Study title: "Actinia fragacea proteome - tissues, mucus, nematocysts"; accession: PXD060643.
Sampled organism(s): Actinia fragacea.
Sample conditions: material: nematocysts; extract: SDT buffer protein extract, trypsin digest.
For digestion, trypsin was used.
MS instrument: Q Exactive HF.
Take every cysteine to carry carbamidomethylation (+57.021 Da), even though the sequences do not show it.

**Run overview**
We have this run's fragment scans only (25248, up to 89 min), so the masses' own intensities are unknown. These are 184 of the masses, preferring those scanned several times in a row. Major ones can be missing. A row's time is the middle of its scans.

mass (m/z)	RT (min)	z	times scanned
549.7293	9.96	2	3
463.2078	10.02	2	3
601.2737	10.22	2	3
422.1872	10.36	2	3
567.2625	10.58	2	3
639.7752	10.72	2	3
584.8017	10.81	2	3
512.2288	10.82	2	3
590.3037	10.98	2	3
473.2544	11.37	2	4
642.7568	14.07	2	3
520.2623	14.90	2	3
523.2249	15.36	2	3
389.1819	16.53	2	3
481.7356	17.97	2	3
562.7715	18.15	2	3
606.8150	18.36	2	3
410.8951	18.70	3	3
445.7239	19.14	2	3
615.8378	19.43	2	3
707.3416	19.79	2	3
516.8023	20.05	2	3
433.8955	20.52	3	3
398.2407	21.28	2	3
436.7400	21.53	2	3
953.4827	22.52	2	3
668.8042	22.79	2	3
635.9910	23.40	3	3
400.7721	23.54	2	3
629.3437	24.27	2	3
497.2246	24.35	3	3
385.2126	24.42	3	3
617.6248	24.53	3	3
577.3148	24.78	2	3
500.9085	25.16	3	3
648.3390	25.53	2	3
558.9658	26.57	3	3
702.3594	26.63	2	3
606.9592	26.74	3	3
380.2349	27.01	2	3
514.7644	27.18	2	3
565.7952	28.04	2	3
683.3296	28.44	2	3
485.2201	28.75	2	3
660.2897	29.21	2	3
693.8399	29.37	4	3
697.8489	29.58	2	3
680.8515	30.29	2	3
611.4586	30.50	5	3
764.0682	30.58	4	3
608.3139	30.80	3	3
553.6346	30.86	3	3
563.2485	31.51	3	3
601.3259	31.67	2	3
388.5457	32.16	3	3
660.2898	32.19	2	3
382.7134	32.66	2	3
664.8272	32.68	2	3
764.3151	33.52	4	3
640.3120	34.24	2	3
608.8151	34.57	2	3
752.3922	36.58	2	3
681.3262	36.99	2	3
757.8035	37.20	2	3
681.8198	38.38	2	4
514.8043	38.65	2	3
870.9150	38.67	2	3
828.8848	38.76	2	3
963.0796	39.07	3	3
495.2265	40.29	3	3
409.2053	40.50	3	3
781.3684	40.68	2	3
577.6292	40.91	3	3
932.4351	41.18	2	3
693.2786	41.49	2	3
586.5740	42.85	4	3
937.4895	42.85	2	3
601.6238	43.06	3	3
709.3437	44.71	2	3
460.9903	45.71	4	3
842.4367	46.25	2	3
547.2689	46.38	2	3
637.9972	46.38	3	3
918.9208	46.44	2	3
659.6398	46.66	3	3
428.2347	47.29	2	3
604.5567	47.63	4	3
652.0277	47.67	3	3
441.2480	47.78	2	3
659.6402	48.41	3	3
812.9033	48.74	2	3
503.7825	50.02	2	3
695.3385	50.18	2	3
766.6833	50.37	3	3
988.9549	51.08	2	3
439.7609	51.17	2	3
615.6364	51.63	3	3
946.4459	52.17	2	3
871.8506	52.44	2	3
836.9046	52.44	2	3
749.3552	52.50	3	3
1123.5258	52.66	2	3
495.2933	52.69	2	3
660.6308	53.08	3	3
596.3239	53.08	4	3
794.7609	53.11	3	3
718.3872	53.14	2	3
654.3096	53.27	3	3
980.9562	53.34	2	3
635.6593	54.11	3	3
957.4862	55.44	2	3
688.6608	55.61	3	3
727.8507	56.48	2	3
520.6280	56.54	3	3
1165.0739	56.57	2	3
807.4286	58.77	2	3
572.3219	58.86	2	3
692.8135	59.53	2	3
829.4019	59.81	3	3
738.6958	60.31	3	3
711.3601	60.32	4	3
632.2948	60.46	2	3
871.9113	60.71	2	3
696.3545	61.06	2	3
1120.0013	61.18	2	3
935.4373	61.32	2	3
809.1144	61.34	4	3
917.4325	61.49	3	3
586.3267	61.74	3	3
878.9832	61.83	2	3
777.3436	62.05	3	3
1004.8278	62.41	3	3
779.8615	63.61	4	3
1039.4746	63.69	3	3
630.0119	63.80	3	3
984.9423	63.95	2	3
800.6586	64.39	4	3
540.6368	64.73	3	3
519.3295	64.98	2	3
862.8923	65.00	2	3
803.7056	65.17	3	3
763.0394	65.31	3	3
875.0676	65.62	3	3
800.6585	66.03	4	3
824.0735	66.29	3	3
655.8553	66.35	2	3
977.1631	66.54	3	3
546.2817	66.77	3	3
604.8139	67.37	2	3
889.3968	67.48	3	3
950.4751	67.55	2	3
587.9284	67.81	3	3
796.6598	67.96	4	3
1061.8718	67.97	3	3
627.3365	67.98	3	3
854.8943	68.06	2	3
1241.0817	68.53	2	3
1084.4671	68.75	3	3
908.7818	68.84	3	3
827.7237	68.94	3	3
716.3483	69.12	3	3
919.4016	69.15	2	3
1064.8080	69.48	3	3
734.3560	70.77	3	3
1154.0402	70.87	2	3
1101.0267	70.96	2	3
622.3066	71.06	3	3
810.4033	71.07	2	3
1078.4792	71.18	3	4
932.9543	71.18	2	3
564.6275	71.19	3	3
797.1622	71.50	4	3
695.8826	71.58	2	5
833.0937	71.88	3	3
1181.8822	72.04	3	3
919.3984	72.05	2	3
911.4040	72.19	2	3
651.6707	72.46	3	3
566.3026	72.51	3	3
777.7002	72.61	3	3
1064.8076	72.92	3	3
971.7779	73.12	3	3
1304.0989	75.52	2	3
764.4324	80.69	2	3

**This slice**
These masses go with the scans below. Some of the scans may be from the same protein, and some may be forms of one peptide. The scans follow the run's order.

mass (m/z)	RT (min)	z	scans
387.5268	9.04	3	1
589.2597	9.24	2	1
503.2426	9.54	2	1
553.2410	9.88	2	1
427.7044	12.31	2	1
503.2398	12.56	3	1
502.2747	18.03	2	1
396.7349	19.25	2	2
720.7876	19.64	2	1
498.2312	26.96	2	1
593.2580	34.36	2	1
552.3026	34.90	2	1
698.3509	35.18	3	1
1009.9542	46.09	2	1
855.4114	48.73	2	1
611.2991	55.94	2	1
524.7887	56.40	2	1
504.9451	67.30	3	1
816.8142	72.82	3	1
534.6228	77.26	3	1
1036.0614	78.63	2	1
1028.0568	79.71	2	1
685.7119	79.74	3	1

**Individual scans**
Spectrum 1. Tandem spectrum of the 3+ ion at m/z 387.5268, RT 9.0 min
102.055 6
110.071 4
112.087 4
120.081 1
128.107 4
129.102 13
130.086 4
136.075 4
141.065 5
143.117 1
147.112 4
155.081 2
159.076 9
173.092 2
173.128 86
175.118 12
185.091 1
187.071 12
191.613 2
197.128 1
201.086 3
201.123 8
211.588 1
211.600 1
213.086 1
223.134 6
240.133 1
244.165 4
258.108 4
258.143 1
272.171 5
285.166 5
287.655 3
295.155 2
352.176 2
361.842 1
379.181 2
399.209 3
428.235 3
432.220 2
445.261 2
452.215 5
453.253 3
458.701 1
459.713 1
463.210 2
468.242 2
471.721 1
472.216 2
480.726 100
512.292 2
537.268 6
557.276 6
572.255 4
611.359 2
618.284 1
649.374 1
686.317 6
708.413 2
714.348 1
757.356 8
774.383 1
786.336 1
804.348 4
ID: SLGEAEENRR (confidence 99%)
Assignments:
- y1+, 175.118
- y3+, 445.261
- y3++, 223.134
- y4++, 287.655
- y5++, 352.176
- y6+, 774.383
- y7++, 452.215
- y8++, 480.726
- y9++, 537.268
- b2+, 201.123
- b3+, 258.143
- y3-NH3+, 428.235
- y4-NH3+, 557.276
- y5-NH3+, 686.317
- y6-NH3+, 757.356
- y6-NH3++, 379.181
- y8-H2O++, 471.721
- y8-NH3++, 472.216
- b3-H2O+, 240.133
- a2+, 173.128
- int GE-CO, 159.076
- int EA-CO, 173.092
- int GE, 187.071
- int EA, 201.086
- int GEA, 258.108
- imm. E, 102.055
- imm. R-NH3, 112.087

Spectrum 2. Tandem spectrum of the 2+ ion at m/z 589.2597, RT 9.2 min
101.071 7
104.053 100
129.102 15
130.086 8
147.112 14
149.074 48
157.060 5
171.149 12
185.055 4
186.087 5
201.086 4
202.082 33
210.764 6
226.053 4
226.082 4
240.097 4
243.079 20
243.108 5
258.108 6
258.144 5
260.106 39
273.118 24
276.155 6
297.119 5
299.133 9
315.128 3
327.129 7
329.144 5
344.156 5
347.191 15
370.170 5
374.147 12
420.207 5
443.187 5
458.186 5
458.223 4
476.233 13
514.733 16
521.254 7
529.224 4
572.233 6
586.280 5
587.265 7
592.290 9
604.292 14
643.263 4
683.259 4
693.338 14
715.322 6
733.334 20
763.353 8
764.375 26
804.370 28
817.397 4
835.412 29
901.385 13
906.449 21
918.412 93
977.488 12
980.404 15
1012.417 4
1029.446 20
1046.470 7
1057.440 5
ID: MQNAEQEAEK (confidence 99%)
Assignments:
- y1+, 147.112
- y2+, 276.155
- y3+, 347.191
- y4+, 476.233
- y5+, 604.292
- y6+, 733.334
- y7+, 804.370
- y8+, 918.412
- y9+, 1046.470
- b2+, 260.106
- b3+, 374.147
- y1-H2O+, 129.102
- y1-NH3+, 130.086
- y2-H2O+, 258.144
- y4-H2O+, 458.223
- y5-H2O+, 586.280
- y5-NH3+, 587.265
- y6-H2O+, 715.322
- y8-NH3+, 901.385
- y9-NH3+, 1029.446
- y9-H2O++, 514.733
- b2-NH3+, 243.079
- int NA, 186.087
- int AE, 201.086
- int EQ-H2O, 240.097
- int QN, 243.108
- int EQ, 258.108
- int NAE-H2O, 297.119
- int NAE, 315.128
- int AEQ, 329.144
- int QNAE, 443.187
- int AEQE, 458.186
- imm. Q, 101.071
- imm. M, 104.053

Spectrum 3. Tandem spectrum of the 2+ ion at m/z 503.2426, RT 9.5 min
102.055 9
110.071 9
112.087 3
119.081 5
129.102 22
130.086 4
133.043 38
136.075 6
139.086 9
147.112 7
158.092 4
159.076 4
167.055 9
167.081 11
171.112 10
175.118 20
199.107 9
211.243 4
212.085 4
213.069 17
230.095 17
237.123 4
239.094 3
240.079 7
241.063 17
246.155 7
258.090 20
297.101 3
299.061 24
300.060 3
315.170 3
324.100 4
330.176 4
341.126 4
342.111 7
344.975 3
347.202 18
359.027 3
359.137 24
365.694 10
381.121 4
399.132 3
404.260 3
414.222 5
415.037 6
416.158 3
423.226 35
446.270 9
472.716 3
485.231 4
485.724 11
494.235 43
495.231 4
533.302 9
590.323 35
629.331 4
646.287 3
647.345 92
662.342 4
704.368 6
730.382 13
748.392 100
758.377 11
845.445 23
ID: CPTGSGVTAR (confidence 98%)
Assignments:
- y1+, 175.118
- y2+, 246.155
- y3+, 347.202
- y4+, 446.270
- y6+, 590.323
- y7+, 647.345
- y8+, 748.392
- y9+, 845.445
- y9++, 423.226
- b2+, 258.090
- b3+, 359.137
- b4+, 416.158
- y1-NH3+, 158.092
- y3-NH3+, 330.176
- y7-H2O+, 629.331
- y7-H2O++, 315.170
- y8-H2O+, 730.382
- y8-H2O++, 365.694
- y9-H2O++, 414.222
- b2-H2O+, 240.079
- b3-H2O+, 341.126
- a1+, 133.043
- a2+, 230.095
- precursor-H2O++, 494.235
- int TG, 159.076
- int PT-CO, 171.112
- int PT, 199.107
- imm. R-NH3, 112.087

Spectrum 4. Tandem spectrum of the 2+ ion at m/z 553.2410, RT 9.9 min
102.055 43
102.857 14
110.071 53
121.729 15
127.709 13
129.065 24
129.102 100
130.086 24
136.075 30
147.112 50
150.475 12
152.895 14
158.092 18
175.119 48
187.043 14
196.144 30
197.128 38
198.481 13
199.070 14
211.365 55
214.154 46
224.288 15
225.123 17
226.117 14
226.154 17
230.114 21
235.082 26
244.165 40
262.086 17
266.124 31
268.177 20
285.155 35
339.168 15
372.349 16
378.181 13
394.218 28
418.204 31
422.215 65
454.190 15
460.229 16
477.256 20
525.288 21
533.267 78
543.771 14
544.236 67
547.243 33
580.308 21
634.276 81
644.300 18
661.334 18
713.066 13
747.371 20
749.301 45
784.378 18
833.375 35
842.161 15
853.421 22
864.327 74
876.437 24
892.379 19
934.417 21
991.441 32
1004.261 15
ID: QLDDSENER (confidence 99%)
Assignments:
- y1+, 175.119
- y3+, 418.204
- y4+, 547.243
- y5+, 634.276
- y6+, 749.301
- y7+, 864.327
- y1-NH3+, 158.092
- b2-NH3+, 225.123
- b3-H2O+, 339.168
- b4-H2O+, 454.190
- a2+, 214.154
- precursor-H2O++, 544.236
- imm. E, 102.055

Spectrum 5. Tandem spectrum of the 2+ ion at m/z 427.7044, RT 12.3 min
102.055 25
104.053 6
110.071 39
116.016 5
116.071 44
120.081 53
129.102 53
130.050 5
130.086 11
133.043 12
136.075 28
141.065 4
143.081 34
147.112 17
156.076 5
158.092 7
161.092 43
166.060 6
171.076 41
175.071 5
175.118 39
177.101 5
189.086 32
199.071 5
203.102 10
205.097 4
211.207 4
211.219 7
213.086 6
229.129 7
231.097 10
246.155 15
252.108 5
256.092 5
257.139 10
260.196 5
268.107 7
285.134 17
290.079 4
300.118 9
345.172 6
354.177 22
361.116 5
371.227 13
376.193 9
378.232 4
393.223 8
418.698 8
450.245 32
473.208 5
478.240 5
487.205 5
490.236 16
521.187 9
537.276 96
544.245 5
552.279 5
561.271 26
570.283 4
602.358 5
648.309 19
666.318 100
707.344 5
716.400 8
ID: STESGFAR (confidence 99%)
Assignments:
- y1+, 175.118
- y2+, 246.155
- y3+, 393.223
- y4+, 450.245
- y5+, 537.276
- y6+, 666.318
- b2+, 189.086
- y1-NH3+, 158.092
- y2-NH3+, 229.129
- y3-NH3+, 376.193
- y6-H2O+, 648.309
- b2-H2O+, 171.076
- b3-H2O+, 300.118
- a2+, 161.092
- precursor-H2O++, 418.698
- int GF-CO, 177.101
- int TE-CO, 203.102
- int GF, 205.097
- int TE-H2O, 213.086
- int TE, 231.097
- imm. E, 102.055
- imm. F, 120.081

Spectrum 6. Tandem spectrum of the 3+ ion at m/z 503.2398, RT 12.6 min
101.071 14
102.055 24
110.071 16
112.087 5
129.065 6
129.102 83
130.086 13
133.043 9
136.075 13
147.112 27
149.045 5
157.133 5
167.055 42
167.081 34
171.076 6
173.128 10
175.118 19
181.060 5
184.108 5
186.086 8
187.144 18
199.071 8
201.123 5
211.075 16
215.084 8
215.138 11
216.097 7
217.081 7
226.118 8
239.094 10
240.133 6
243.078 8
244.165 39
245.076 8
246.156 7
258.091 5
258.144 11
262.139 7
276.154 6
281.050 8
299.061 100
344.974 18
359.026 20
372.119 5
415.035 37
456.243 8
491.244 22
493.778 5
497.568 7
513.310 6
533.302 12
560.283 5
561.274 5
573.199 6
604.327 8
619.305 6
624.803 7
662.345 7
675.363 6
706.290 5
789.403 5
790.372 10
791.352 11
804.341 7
ID: QMESDKNAISQEK (confidence 99%)
Assignments:
- y1+, 147.112
- y2+, 276.154
- y4+, 491.244
- y5+, 604.327
- y6+, 675.363
- y7+, 789.403
- y10++, 560.283
- y11++, 624.803
- y1-H2O+, 129.102
- y1-NH3+, 130.086
- y2-H2O+, 258.144
- b2-NH3+, 243.078
- b3-NH3+, 372.119
- b5-H2O+, 573.199
- a1+, 101.071
- imm. E, 102.055

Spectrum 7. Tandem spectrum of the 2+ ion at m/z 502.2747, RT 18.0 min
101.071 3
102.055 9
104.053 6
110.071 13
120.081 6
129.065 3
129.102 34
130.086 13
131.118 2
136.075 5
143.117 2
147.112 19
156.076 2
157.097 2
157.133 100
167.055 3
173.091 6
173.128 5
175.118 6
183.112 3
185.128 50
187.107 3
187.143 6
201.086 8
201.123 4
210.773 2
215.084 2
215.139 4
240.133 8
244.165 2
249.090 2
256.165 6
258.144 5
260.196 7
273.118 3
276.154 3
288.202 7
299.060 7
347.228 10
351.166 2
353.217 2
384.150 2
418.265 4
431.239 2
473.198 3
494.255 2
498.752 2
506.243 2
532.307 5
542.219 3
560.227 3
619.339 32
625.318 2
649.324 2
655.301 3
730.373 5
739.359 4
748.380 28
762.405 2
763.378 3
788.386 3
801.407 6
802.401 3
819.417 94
ID: ALAESNASLK (confidence 99%)
Assignments:
- y1+, 147.112
- y2+, 260.196
- y3+, 347.228
- y4+, 418.265
- y5+, 532.307
- y6+, 619.339
- y7+, 748.380
- y8+, 819.417
- b2+, 185.128
- b3+, 256.165
- y1-H2O+, 129.102
- y1-NH3+, 130.086
- y5-NH3++, 258.144
- y7-H2O+, 730.373
- y8-H2O+, 801.407
- a2+, 157.133
- int AE-CO, 173.091
- int SL-CO, 173.128
- int SL-H2O, 183.112
- int AE, 201.086
- int SL, 201.123
- int SNA, 273.118
- imm. E, 102.055

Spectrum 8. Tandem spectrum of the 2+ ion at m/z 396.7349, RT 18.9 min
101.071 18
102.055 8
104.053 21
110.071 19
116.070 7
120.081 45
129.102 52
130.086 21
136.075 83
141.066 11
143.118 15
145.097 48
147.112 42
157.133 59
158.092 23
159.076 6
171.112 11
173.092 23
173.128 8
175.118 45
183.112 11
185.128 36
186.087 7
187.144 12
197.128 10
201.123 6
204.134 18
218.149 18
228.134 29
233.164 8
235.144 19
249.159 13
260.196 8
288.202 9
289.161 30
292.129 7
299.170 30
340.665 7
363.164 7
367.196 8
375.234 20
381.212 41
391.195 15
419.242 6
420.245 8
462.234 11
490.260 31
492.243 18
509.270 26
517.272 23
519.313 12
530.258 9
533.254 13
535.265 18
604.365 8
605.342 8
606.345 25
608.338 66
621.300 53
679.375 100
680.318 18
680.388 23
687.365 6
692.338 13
ID: IAVQYAK (confidence 95%)
Assignments:
- y1+, 147.112
- y2+, 218.149
- y3+, 381.212
- y4+, 509.270
- y5+, 608.338
- y6+, 679.375
- b2+, 185.128
- y1-H2O+, 129.102
- y1-NH3+, 130.086
- y2-NH3+, 201.123
- y4-NH3+, 492.243
- a2+, 157.133
- int AVQ, 299.170
- int QYA, 363.164
- int VQY, 391.195
- int AVQY, 462.234
- imm. Q, 101.071
- imm. Y, 136.075
Probable second peptide in the scan: TAMDLSR [z=2] - b2+ 173.092, y1+ 175.118, y3+ 375.234, y4+ 490.260, y5+ 621.300, y6+ 692.338

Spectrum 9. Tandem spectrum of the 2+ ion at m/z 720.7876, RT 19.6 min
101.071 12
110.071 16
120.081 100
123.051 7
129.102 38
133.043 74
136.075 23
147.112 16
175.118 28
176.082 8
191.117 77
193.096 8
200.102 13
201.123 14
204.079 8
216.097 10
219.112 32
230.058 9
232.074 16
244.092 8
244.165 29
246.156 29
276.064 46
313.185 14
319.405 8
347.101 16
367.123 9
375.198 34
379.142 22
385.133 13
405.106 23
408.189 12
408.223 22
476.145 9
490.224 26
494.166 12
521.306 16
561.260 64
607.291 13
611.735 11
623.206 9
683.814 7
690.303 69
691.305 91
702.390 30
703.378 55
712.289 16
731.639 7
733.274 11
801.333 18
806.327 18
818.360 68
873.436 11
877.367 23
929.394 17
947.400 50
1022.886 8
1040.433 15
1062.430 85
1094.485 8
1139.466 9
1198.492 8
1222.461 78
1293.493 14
ID: FACDEQEADEAR (confidence 99%)
Assignments:
- y1+, 175.118
- y2+, 246.156
- y3+, 375.198
- y4+, 490.224
- y5+, 561.260
- y6+, 690.303
- y7+, 818.360
- y8+, 947.400
- y9+, 1062.430
- y10+, 1222.461
- y10++, 611.735
- y11+, 1293.493
- b2+, 219.112
- b3+, 379.142
- b4+, 494.166
- b5+, 623.206
- y7-NH3+, 801.333
- y8-H2O+, 929.394
- a2+, 191.117
- int AC-CO, 204.079
- int AC, 232.074
- int CD, 276.064
- int ACD, 347.101
- int CDE, 405.106
- int ACDE, 476.145
- imm. Q, 101.071
- imm. F, 120.081
- imm. C(cam), 133.043

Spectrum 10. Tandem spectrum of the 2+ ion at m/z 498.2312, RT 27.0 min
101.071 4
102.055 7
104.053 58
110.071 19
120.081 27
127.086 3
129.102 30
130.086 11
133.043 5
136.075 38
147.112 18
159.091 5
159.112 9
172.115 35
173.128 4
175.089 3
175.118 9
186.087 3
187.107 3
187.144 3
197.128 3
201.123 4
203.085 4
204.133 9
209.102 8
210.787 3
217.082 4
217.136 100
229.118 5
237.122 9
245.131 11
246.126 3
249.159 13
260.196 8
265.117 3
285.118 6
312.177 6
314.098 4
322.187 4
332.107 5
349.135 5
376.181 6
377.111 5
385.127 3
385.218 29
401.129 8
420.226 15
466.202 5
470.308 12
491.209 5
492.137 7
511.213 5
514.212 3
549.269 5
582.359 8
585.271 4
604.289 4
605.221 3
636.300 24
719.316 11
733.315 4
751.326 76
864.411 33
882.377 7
ID: MLDSECLK (confidence 99%)
Assignments:
- y1+, 147.112
- y2+, 260.196
- y3+, 420.226
- y4+, 549.269
- y5+, 636.300
- y6+, 751.326
- y7+, 864.411
- b2+, 245.131
- y1-H2O+, 129.102
- y1-NH3+, 130.086
- y6-H2O+, 733.315
- a2+, 217.136
- int LD-CO, 201.123
- int SE, 217.082
- int LD, 229.118
- int DSE-H2O, 314.098
- int DSE, 332.107
- int SEC, 377.111
- int DSEC, 492.137
- imm. E, 102.055
- imm. M, 104.053
- imm. C(cam), 133.043

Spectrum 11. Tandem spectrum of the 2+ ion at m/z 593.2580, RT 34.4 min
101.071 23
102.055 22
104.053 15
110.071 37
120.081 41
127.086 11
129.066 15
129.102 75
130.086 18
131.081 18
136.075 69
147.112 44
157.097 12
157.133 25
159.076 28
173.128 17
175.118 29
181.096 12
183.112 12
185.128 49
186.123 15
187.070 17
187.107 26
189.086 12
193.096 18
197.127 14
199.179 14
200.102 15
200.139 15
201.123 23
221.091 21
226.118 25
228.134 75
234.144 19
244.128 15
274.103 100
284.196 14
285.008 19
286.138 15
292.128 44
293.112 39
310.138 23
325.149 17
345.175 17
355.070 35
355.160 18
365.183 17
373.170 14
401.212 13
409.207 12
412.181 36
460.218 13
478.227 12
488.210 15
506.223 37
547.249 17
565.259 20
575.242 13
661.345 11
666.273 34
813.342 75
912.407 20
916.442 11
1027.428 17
ID: TGDVFGDEMSK (confidence 99%)
Assignments:
- y1+, 147.112
- y2+, 234.144
- y3+, 365.183
- y6+, 666.273
- y7+, 813.342
- y8+, 912.407
- y9+, 1027.428
- b2+, 159.076
- b3+, 274.103
- b4+, 373.170
- y1-H2O+, 129.102
- y1-NH3+, 130.086
- b4-H2O+, 355.160
- a2+, 131.081
- a4+, 345.175
- imm. E, 102.055
- imm. M, 104.053
- imm. F, 120.081

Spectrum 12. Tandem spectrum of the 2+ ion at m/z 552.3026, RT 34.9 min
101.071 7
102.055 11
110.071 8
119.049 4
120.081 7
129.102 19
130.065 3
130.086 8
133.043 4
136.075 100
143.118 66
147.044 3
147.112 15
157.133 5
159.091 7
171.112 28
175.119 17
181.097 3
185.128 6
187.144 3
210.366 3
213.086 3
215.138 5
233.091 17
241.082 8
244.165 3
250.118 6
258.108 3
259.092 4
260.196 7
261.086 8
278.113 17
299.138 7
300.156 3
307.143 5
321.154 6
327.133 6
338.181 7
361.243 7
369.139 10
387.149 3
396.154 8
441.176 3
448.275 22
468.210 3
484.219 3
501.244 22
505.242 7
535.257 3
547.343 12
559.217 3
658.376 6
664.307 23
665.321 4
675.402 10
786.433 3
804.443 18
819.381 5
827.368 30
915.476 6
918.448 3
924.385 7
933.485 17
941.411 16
ID: GLEEQVSTLK (confidence 99%)
Assignments:
- y1+, 147.112
- y2+, 260.196
- y3+, 361.243
- y4+, 448.275
- y5+, 547.343
- y6+, 675.402
- y7+, 804.443
- y8+, 933.485
- b2+, 171.112
- b3+, 300.156
- y1-H2O+, 129.102
- y1-NH3+, 130.086
- y6-NH3+, 658.376
- y7-H2O+, 786.433
- y8-H2O+, 915.476
- b8-NH3+, 827.368
- a2+, 143.118
- int EEQ-H2O, 369.139
- int EEQ, 387.149
- imm. Q, 101.071
- imm. E, 102.055
Probable second peptide in the scan: YNYYYYR [z=2] - y1+ 175.119, b2+ 278.113, y2+ 338.181, b3+ 441.176, y3+ 501.244, y4+ 664.307, y6+ 941.411

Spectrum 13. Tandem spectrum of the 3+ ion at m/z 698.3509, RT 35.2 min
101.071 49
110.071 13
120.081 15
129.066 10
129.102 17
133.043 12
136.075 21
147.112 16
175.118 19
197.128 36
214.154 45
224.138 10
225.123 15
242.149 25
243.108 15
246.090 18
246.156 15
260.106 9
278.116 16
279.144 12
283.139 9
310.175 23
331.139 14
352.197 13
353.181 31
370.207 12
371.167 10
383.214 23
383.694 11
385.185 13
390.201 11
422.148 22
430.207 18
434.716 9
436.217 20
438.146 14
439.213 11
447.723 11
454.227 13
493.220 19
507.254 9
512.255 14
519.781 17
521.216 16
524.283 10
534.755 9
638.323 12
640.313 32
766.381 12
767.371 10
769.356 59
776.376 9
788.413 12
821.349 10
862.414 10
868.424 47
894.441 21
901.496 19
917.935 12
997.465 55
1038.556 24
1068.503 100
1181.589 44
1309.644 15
ID: QLQTANQQLAEVEQEHAR (confidence 99%)
Assignments:
- y1+, 175.118
- y2+, 246.156
- y3+, 383.214
- y4+, 512.255
- y5+, 640.313
- y6+, 769.356
- y6++, 385.185
- y7+, 868.424
- y7++, 434.716
- y8+, 997.465
- y9+, 1068.503
- y9++, 534.755
- y10+, 1181.589
- y11+, 1309.644
- y13++, 776.376
- y15++, 862.414
- b2+, 242.149
- b3+, 370.207
- y16-NH3++, 917.935
- b2-H2O+, 224.138
- b2-NH3+, 225.123
- b3-H2O+, 352.197
- b3-NH3+, 353.181
- b4-NH3+, 454.227
- b5-H2O+, 524.283
- b6-H2O+, 638.323
- b7-H2O+, 766.381
- b7-NH3+, 767.371
- b8-H2O+, 894.441
- a1+, 101.071
- a2+, 214.154
- int NQ, 243.108
- int NQQ, 371.167
- imm. H, 110.071

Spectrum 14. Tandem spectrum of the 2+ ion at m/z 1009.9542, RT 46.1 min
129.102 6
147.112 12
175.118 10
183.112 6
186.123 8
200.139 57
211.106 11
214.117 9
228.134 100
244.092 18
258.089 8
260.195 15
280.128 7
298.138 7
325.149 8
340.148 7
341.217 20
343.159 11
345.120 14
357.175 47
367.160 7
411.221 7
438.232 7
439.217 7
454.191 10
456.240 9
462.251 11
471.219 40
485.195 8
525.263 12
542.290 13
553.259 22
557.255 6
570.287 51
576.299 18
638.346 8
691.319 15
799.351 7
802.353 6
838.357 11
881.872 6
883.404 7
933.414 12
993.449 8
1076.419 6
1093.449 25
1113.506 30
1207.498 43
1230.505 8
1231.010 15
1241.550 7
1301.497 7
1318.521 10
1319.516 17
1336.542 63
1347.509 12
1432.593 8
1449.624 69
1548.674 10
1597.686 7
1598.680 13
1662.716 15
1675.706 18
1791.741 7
ID: NLENVIENCNQDNSDLK (confidence 99%)
Assignments:
- y1+, 147.112
- y2+, 260.195
- y4+, 462.251
- y5+, 576.299
- y6+, 691.319
- y8+, 933.414
- y9+, 1093.449
- y10+, 1207.498
- y11+, 1336.542
- y12+, 1449.624
- y13+, 1548.674
- y14+, 1662.716
- b2+, 228.134
- b3+, 357.175
- b4+, 471.219
- b5+, 570.287
- y1-H2O+, 129.102
- y7-NH3+, 802.353
- y9-NH3+, 1076.419
- y11-H2O+, 1318.521
- y11-NH3+, 1319.516
- y12-NH3+, 1432.593
- b2-NH3+, 211.106
- b3-NH3+, 340.148
- b4-NH3+, 454.191
- b5-NH3+, 553.259
- a2+, 200.139
- a5+, 542.290
- int NV-CO, 186.123
- int NV, 214.117
- int EN, 244.092
- int ENV-H2O, 325.149
- int ENV, 343.159
- int LENV, 456.240

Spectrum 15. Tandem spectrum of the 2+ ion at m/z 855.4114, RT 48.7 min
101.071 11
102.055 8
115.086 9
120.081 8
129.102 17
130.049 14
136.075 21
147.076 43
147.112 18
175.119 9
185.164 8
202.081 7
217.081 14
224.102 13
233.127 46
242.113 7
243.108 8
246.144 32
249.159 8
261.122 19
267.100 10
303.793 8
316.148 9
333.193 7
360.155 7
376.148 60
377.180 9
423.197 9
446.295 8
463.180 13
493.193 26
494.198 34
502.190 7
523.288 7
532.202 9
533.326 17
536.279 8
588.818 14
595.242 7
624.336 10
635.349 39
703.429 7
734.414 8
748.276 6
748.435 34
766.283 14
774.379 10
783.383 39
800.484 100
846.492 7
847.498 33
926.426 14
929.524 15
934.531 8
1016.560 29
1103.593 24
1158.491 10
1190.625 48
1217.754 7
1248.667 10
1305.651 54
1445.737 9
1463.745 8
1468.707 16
ID: GSPYDSSSEPGLSSVIK (confidence 99%)
Assignments:
- y1+, 147.112
- y4+, 446.295
- y5+, 533.326
- y7+, 703.429
- y8+, 800.484
- y9+, 929.524
- y10+, 1016.560
- y11+, 1103.593
- y12+, 1190.625
- y13+, 1305.651
- y14+, 1468.707
- y15++, 783.383
- b3+, 242.113
- y1-H2O+, 129.102
- y15-H2O++, 774.379
- b3-H2O+, 224.102
- b5-H2O+, 502.190
- int PYD, 376.148
- int SPYD, 463.180
- imm. E, 102.055
- imm. Y, 136.075

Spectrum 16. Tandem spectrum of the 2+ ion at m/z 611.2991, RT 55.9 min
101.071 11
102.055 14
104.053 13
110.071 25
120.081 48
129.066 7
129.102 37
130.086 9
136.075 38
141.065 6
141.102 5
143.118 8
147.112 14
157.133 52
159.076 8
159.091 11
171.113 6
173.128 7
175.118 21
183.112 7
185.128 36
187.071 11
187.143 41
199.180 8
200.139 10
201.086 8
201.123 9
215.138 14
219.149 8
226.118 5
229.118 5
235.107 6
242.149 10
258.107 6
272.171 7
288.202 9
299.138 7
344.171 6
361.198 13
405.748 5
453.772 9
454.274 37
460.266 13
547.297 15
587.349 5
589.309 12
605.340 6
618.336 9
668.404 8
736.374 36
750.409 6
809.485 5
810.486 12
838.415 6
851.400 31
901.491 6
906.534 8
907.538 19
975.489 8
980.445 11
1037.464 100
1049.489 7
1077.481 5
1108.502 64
ID: IAGEDFEVWR (confidence 99%)
Assignments:
- y1+, 175.118
- y2+, 361.198
- y3+, 460.266
- y4+, 589.309
- y5+, 736.374
- y6+, 851.400
- y7+, 980.445
- y8+, 1037.464
- y9+, 1108.502
- b2+, 185.128
- b3+, 242.149
- y2-NH3+, 344.171
- a2+, 157.133
- int AG-CO, 101.071
- int AG, 129.066
- int GE-CO, 159.076
- int GE, 187.071
- int EV-CO, 201.123
- int EV, 229.118
- int AGE, 258.107
- imm. E, 102.055
- imm. F, 120.081
- imm. W, 159.091

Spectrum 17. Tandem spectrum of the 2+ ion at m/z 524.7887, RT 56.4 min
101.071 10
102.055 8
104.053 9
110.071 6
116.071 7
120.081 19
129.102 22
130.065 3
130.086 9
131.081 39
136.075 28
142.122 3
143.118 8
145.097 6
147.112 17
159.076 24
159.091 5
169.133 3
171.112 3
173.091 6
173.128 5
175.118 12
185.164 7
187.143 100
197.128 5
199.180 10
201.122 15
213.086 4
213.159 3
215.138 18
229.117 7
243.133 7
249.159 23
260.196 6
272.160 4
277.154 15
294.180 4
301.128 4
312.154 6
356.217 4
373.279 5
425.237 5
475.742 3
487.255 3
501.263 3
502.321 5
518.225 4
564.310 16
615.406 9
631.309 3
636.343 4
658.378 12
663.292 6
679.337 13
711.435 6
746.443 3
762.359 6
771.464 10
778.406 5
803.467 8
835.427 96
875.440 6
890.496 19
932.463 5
ID: SASGMLELLK (confidence 99%)
Assignments:
- y1+, 147.112
- y2+, 260.196
- y3+, 373.279
- y4+, 502.321
- y5+, 615.406
- y6+, 746.443
- y7+, 803.467
- y8+, 890.496
- b2+, 159.076
- y1-H2O+, 129.102
- y1-NH3+, 130.086
- a2+, 131.081
- int LEL, 356.217
- int MLEL, 487.255
- imm. E, 102.055
- imm. M, 104.053

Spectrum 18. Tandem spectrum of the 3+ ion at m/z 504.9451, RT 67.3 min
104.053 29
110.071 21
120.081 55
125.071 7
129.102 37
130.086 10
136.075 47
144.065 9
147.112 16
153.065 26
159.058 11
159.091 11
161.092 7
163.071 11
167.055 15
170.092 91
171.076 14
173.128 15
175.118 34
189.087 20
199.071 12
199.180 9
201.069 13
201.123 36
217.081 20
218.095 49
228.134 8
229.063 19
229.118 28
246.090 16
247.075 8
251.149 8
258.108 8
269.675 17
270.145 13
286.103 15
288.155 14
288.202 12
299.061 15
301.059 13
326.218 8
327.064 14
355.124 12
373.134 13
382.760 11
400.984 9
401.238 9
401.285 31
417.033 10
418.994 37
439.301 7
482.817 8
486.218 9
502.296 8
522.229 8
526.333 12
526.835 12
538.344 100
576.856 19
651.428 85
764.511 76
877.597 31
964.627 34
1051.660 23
ID: NMDTSSLLIHLIR (confidence 99%)
Assignments:
- y1+, 175.118
- y2+, 288.202
- y3+, 401.285
- y4+, 538.344
- y4++, 269.675
- y5+, 651.428
- y5++, 326.218
- y6+, 764.511
- y6++, 382.760
- y7+, 877.597
- y7++, 439.301
- y8+, 964.627
- y8++, 482.817
- y9+, 1051.660
- y9++, 526.333
- y10++, 576.856
- b2+, 246.090
- b2-NH3+, 229.063
- a2+, 218.095
- int TS-CO, 161.092
- int TS-H2O, 171.076
- int SL-CO, 173.128
- int TS, 189.087
- int DT-H2O, 199.071
- int SL, 201.123
- int DT, 217.081
- int MD, 247.075
- int IH, 251.149
- int SSL-H2O, 270.145
- int SSL, 288.155
- int SSLL, 401.238
- imm. M, 104.053
- imm. H, 110.071
- y9++ M+1, 526.835

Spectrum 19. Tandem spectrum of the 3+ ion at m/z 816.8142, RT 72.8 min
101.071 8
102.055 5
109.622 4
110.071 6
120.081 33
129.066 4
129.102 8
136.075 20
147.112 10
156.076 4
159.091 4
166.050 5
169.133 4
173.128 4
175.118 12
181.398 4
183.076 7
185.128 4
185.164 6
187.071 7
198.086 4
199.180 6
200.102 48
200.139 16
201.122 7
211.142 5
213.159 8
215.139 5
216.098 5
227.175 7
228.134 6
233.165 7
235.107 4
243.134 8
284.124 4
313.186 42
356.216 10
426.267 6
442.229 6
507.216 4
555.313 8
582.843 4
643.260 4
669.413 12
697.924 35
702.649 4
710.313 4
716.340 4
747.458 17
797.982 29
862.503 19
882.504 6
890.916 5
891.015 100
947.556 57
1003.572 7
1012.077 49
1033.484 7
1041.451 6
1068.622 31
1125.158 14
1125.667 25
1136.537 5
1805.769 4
ID: AQLLELGETVGPVTATTRPLLLR (confidence 99%)
Assignments:
- y1+, 175.118
- y12++, 669.413
- y13++, 697.924
- y14++, 747.458
- y15++, 797.982
- y16++, 862.503
- y17++, 891.015
- y18++, 947.556
- y19++, 1012.077
- y20++, 1068.622
- y21++, 1125.158
- b2+, 200.102
- b3+, 313.186
- b4+, 426.267
- b5+, 555.313
- y17-NH3++, 882.504
- y19-NH3++, 1003.572
- b2-NH3+, 183.076
- int TV-CO, 173.128
- int GE, 187.071
- int LL-CO, 199.180
- int TV, 201.122
- int PL, 211.142
- int LE-CO, 215.139
- int LL, 227.175
- int LE, 243.134
- int LLE, 356.216
- imm. Q, 101.071
- imm. E, 102.055
- y21++ M+1, 1125.667

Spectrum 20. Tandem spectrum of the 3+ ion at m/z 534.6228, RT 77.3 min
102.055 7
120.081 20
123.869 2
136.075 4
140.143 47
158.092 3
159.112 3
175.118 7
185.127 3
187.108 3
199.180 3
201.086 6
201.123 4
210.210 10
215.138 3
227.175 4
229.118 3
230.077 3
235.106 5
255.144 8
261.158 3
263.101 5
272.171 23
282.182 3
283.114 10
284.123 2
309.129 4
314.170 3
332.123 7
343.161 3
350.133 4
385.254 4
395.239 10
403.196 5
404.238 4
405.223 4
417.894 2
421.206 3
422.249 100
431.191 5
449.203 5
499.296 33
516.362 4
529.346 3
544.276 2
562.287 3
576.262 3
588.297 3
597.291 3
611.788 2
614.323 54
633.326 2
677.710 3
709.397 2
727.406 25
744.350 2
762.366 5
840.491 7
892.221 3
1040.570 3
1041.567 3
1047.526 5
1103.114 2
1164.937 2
ID: FDSVIAELLDNIPR (confidence 99%)
Assignments:
- y1+, 175.118
- y2+, 272.171
- y3+, 385.254
- y4+, 499.296
- y5+, 614.323
- y6+, 727.406
- y7+, 840.491
- y9+, 1040.570
- b2+, 263.101
- b3+, 350.133
- b4+, 449.203
- b5+, 562.287
- b6+, 633.326
- b7+, 762.366
- y1-NH3+, 158.092
- y2-NH3+, 255.144
- y5-NH3+, 597.291
- y6-H2O+, 709.397
- b3-H2O+, 332.123
- b4-H2O+, 431.191
- b5-H2O+, 544.276
- b7-H2O+, 744.350
- a2+, 235.106
- a4+, 421.206
- int SV-CO, 159.112
- int IA, 185.127
- int SV, 187.108
- int LL-CO, 199.180
- int AE, 201.086
- int LD-CO, 201.123
- int LL, 227.175
- int LD, 229.118
- int DN, 230.077
- int IAE, 314.170
- int LDN, 343.161
- imm. E, 102.055
- imm. F, 120.081
- y9+ M+1, 1041.567

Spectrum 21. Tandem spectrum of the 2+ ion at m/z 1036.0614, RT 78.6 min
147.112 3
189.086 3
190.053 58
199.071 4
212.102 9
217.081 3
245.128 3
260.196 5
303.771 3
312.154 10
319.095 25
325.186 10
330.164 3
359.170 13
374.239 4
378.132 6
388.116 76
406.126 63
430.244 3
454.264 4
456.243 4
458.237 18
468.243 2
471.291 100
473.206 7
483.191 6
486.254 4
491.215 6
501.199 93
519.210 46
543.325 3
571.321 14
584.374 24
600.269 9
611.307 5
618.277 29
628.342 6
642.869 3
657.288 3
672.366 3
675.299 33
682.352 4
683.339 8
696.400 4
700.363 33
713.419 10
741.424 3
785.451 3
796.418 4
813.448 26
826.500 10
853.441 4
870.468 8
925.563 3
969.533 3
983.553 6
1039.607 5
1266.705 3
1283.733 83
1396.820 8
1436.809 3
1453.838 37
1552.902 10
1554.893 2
ID: (+42.01)-M(+15.99)ESLVGLPFNVLEIPNLK (confidence 99%)
Assignments:
- y1+, 147.112
- y2+, 260.196
- y3+, 374.239
- y4+, 471.291
- y5+, 584.374
- y6+, 713.419
- y7+, 826.500
- y8+, 925.563
- y9+, 1039.607
- y11+, 1283.733
- y12+, 1396.820
- y13+, 1453.838
- y14+, 1552.902
- b1+, 190.053
- b2+, 319.095
- b3+, 406.126
- b4+, 519.210
- b5+, 618.277
- b6+, 675.299
- y4-NH3+, 454.264
- y11-NH3+, 1266.705
- y13-NH3+, 1436.809
- b3-H2O+, 388.116
- b4-H2O+, 501.199
- b5-H2O+, 600.269
- b6-H2O+, 657.288
- a3+, 378.132
- a4+, 491.215
- int ES-CO, 189.086
- int ES-H2O, 199.071
- int PN, 212.102
- int ES, 217.081
- int PF, 245.128
- int ESL-H2O, 312.154
- int IPN, 325.186
- int ESL, 330.164
- int PFN, 359.170
- int NVLE, 456.243
- int PFNV, 458.237
- int PFNVL, 571.321
- int PFNVLE, 700.363

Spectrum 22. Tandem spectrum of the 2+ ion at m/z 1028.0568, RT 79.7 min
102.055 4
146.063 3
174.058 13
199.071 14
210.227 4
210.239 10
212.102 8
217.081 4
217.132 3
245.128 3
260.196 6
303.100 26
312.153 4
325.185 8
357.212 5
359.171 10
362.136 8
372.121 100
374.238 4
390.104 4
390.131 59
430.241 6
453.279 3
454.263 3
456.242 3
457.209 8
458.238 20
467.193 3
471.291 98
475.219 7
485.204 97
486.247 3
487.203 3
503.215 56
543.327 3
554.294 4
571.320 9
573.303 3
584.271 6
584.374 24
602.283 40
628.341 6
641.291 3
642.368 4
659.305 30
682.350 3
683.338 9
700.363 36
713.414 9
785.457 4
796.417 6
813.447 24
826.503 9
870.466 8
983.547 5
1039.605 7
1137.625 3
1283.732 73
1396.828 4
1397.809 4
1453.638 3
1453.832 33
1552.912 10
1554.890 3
Against scan 21, this peptide measures about 16.01 Da lighter. The peaks in common include scan 21's y4+, y5+, y6+, y7+, y9+, y11+, y13+ and y14+. Shifted by that mass: scan 21's b5+ to 602.283, b6+ to 659.305.
ID: (+42.01)-MESLVGLPFNVLEIPNLK (confidence 90%)
Assignments:
- y2+, 260.196
- y3+, 374.238
- y4+, 471.291
- y5+, 584.374
- y6+, 713.414
- y7+, 826.503
- y9+, 1039.605
- y11+, 1283.732
- y11++, 642.368
- y13+, 1453.832
- y14+, 1552.912
- b1+, 174.058
- b2+, 303.100
- b3+, 390.131
- b4+, 503.215
- b5+, 602.283
- b6+, 659.305
- y3-NH3+, 357.212
- y4-H2O+, 453.279
- y4-NH3+, 454.263
- b3-H2O+, 372.121
- b4-H2O+, 485.204
- b5-H2O+, 584.271
- b6-H2O+, 641.291
- a1+, 146.063
- a3+, 362.136
- a4+, 475.219
- int ES-H2O, 199.071
- int PN, 212.102
- int ES, 217.081
- int PF-CO, 217.132
- int PF, 245.128
- int IPN, 325.185
- int PFN, 359.171
- int NVLE, 456.242
- int PFNV, 458.238
- int PFNVL, 571.320
- int PFNVLE, 700.363
- imm. E, 102.055

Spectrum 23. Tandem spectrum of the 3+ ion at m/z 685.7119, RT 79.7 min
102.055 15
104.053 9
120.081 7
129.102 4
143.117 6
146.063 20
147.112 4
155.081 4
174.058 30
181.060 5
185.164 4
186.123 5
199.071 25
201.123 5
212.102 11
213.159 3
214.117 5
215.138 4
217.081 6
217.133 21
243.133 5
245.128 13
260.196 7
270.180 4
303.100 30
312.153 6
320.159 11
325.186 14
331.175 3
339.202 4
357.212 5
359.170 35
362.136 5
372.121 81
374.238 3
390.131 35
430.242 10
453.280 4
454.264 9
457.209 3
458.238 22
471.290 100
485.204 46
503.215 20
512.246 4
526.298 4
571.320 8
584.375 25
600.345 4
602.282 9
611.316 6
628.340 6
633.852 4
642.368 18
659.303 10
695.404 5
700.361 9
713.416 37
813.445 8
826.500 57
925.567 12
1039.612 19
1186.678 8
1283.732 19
Same neutral mass as scan 22, at another charge and at about the same time. Recurring here: scan 22's y3+, y4+, y5+, y6+, y7+, y9+, y11+ and y11++.
ID: (+42.01)-MESLVGLPFNVLEIPNLK (confidence 99%)
Assignments:
- y1+, 147.112
- y2+, 260.196
- y3+, 374.238
- y4+, 471.290
- y5+, 584.375
- y6+, 713.416
- y6++, 357.212
- y7+, 826.500
- y8+, 925.567
- y9+, 1039.612
- y10+, 1186.678
- y11+, 1283.732
- y11++, 642.368
- b1+, 174.058
- b2+, 303.100
- b3+, 390.131
- b4+, 503.215
- b5+, 602.282
- b6+, 659.303
- y1-H2O+, 129.102
- y4-H2O+, 453.280
- y4-NH3+, 454.264
- y6-H2O+, 695.404
- y11-NH3++, 633.852
- b3-H2O+, 372.121
- b4-H2O+, 485.204
- a1+, 146.063
- a3+, 362.136
- int LV-CO, 185.164
- int NV-CO, 186.123
- int ES-H2O, 199.071
- int SL, 201.123
- int PN, 212.102
- int LV, 213.159
- int NV, 214.117
- int LE-CO, 215.138
- int ES, 217.081
- int PF-CO, 217.133
- int LE, 243.133
- int PF, 245.128
- int LVG, 270.180
- int IPN, 325.186
- int PFN, 359.170
- int PFNV, 458.238
- int PFNVL, 571.320
- int PFNVLE, 700.361
- imm. E, 102.055
- imm. M, 104.053
- imm. F, 120.081

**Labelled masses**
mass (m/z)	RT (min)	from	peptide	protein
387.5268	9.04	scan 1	SLGEAEENRR	Rootletin-like isoform X2 (A0A6P8HLA1)
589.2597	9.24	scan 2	MQNAEQEAEK	Rootletin-like isoform X2 (A0A6P8HLA1)
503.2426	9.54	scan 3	CPTGSGVTAR	trans-L-3-hydroxyproline dehydratase (A0A6P8IFF2)
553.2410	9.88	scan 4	QLDDSENER	Rootletin-like isoform X2 (A0A6P8HLA1)
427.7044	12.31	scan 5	STESGFAR	Rootletin-like isoform X2 (A0A6P8HLA1)
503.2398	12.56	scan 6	QMESDKNAISQEK	Rootletin-like isoform X2 (A0A6P8HLA1)
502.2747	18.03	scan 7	ALAESNASLK	Rootletin-like isoform X2 (A0A6P8HLA1)
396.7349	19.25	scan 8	IAVQYAK	trans-L-3-hydroxyproline dehydratase (A0A6P8IFF2)
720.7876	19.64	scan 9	FACDEQEADEAR	LEM domain-containing protein 2 (A0A6P8HZ84)
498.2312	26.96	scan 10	MLDSECLK	Rootletin-like isoform X2 (A0A6P8HLA1)
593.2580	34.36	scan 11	TGDVFGDEMSK	Disheveled-associated activator of morphogenesis 2-like (A0A6P8J0Q7)
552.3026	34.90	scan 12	GLEEQVSTLK	Rootletin-like isoform X2 (A0A6P8HLA1)
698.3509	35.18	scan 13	QLQTANQQLAEVEQEHAR	Rootletin-like isoform X2 (A0A6P8HLA1)
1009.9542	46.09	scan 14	NLENVIENCNQDNSDLK	Rootletin-like isoform X2 (A0A6P8HLA1)
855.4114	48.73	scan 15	GSPYDSSSEPGLSSVIK	Rootletin-like isoform X2 (A0A6P8HLA1)
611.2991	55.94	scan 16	IAGEDFEVWR	LEM domain-containing protein 2 (A0A6P8HZ84)
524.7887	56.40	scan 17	SASGMLELLK	Disheveled-associated activator of morphogenesis 2-like (A0A6P8J0Q7)
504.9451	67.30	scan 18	NMDTSSLLIHLIR	Leucine-rich PPR motif-containing protein, mitochondrial-like (A0A6P8IET1)
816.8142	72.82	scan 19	AQLLELGETVGPVTATTRPLLLR	LEM domain-containing protein 2 (A0A6P8HZ84)
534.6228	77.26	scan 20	FDSVIAELLDNIPR	Leucine-rich PPR motif-containing protein, mitochondrial-like (A0A6P8IET1)
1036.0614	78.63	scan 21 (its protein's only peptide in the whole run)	(+42.01)-M(+15.99)ESLVGLPFNVLEIPNLK	Oligosaccharyltransferase complex subunit (A0A6P8I2X3) (rests on one peptide)
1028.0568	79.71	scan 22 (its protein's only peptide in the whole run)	(+42.01)-MESLVGLPFNVLEIPNLK	Oligosaccharyltransferase complex subunit (A0A6P8I2X3) (rests on one peptide)
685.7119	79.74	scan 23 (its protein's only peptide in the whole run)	(+42.01)-MESLVGLPFNVLEIPNLK	Oligosaccharyltransferase complex subunit (A0A6P8I2X3) (rests on one peptide)

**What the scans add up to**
- Scans 1, 2, 4, 5, 6, 7, 10, 12, 13, 14 and 15: 11 peptides of Rootletin-like isoform X2 (LOC116290534, A0A6P8HLA1, Actinia tenebrosa). These scans cover residues 6-22, 446-453, 584-592, 790-802, 923-932, 1320-1327, 1415-1431, 1601-1610, 1712-1721, 1965-1982 and 2026-2035 of its 2150 residues.
- Scans 3 and 8: 2 peptides of trans-L-3-hydroxyproline dehydratase (LOC116300698, A0A6P8IFF2, Actinia tenebrosa). These scans cover residues 265-281 of its 347 residues.
- Scans 9, 16 and 19: 3 peptides of LEM domain-containing protein 2 (LOC116297582, A0A6P8HZ84, Actinia tenebrosa). These scans cover residues 14-36, 300-311 and 499-508 of its 684 residues.
- Scans 11 and 17: 2 peptides of Disheveled-associated activator of morphogenesis 2-like (LOC116307050, A0A6P8J0Q7, Actinia tenebrosa). These scans cover residues 50-59 and 733-743 of its 769 residues.
- Scans 18 and 20: 2 peptides of Leucine-rich PPR motif-containing protein, mitochondrial-like (LOC116300072, A0A6P8IET1, Actinia tenebrosa). These scans cover residues 900-913 and 982-994 of its 1095 residues.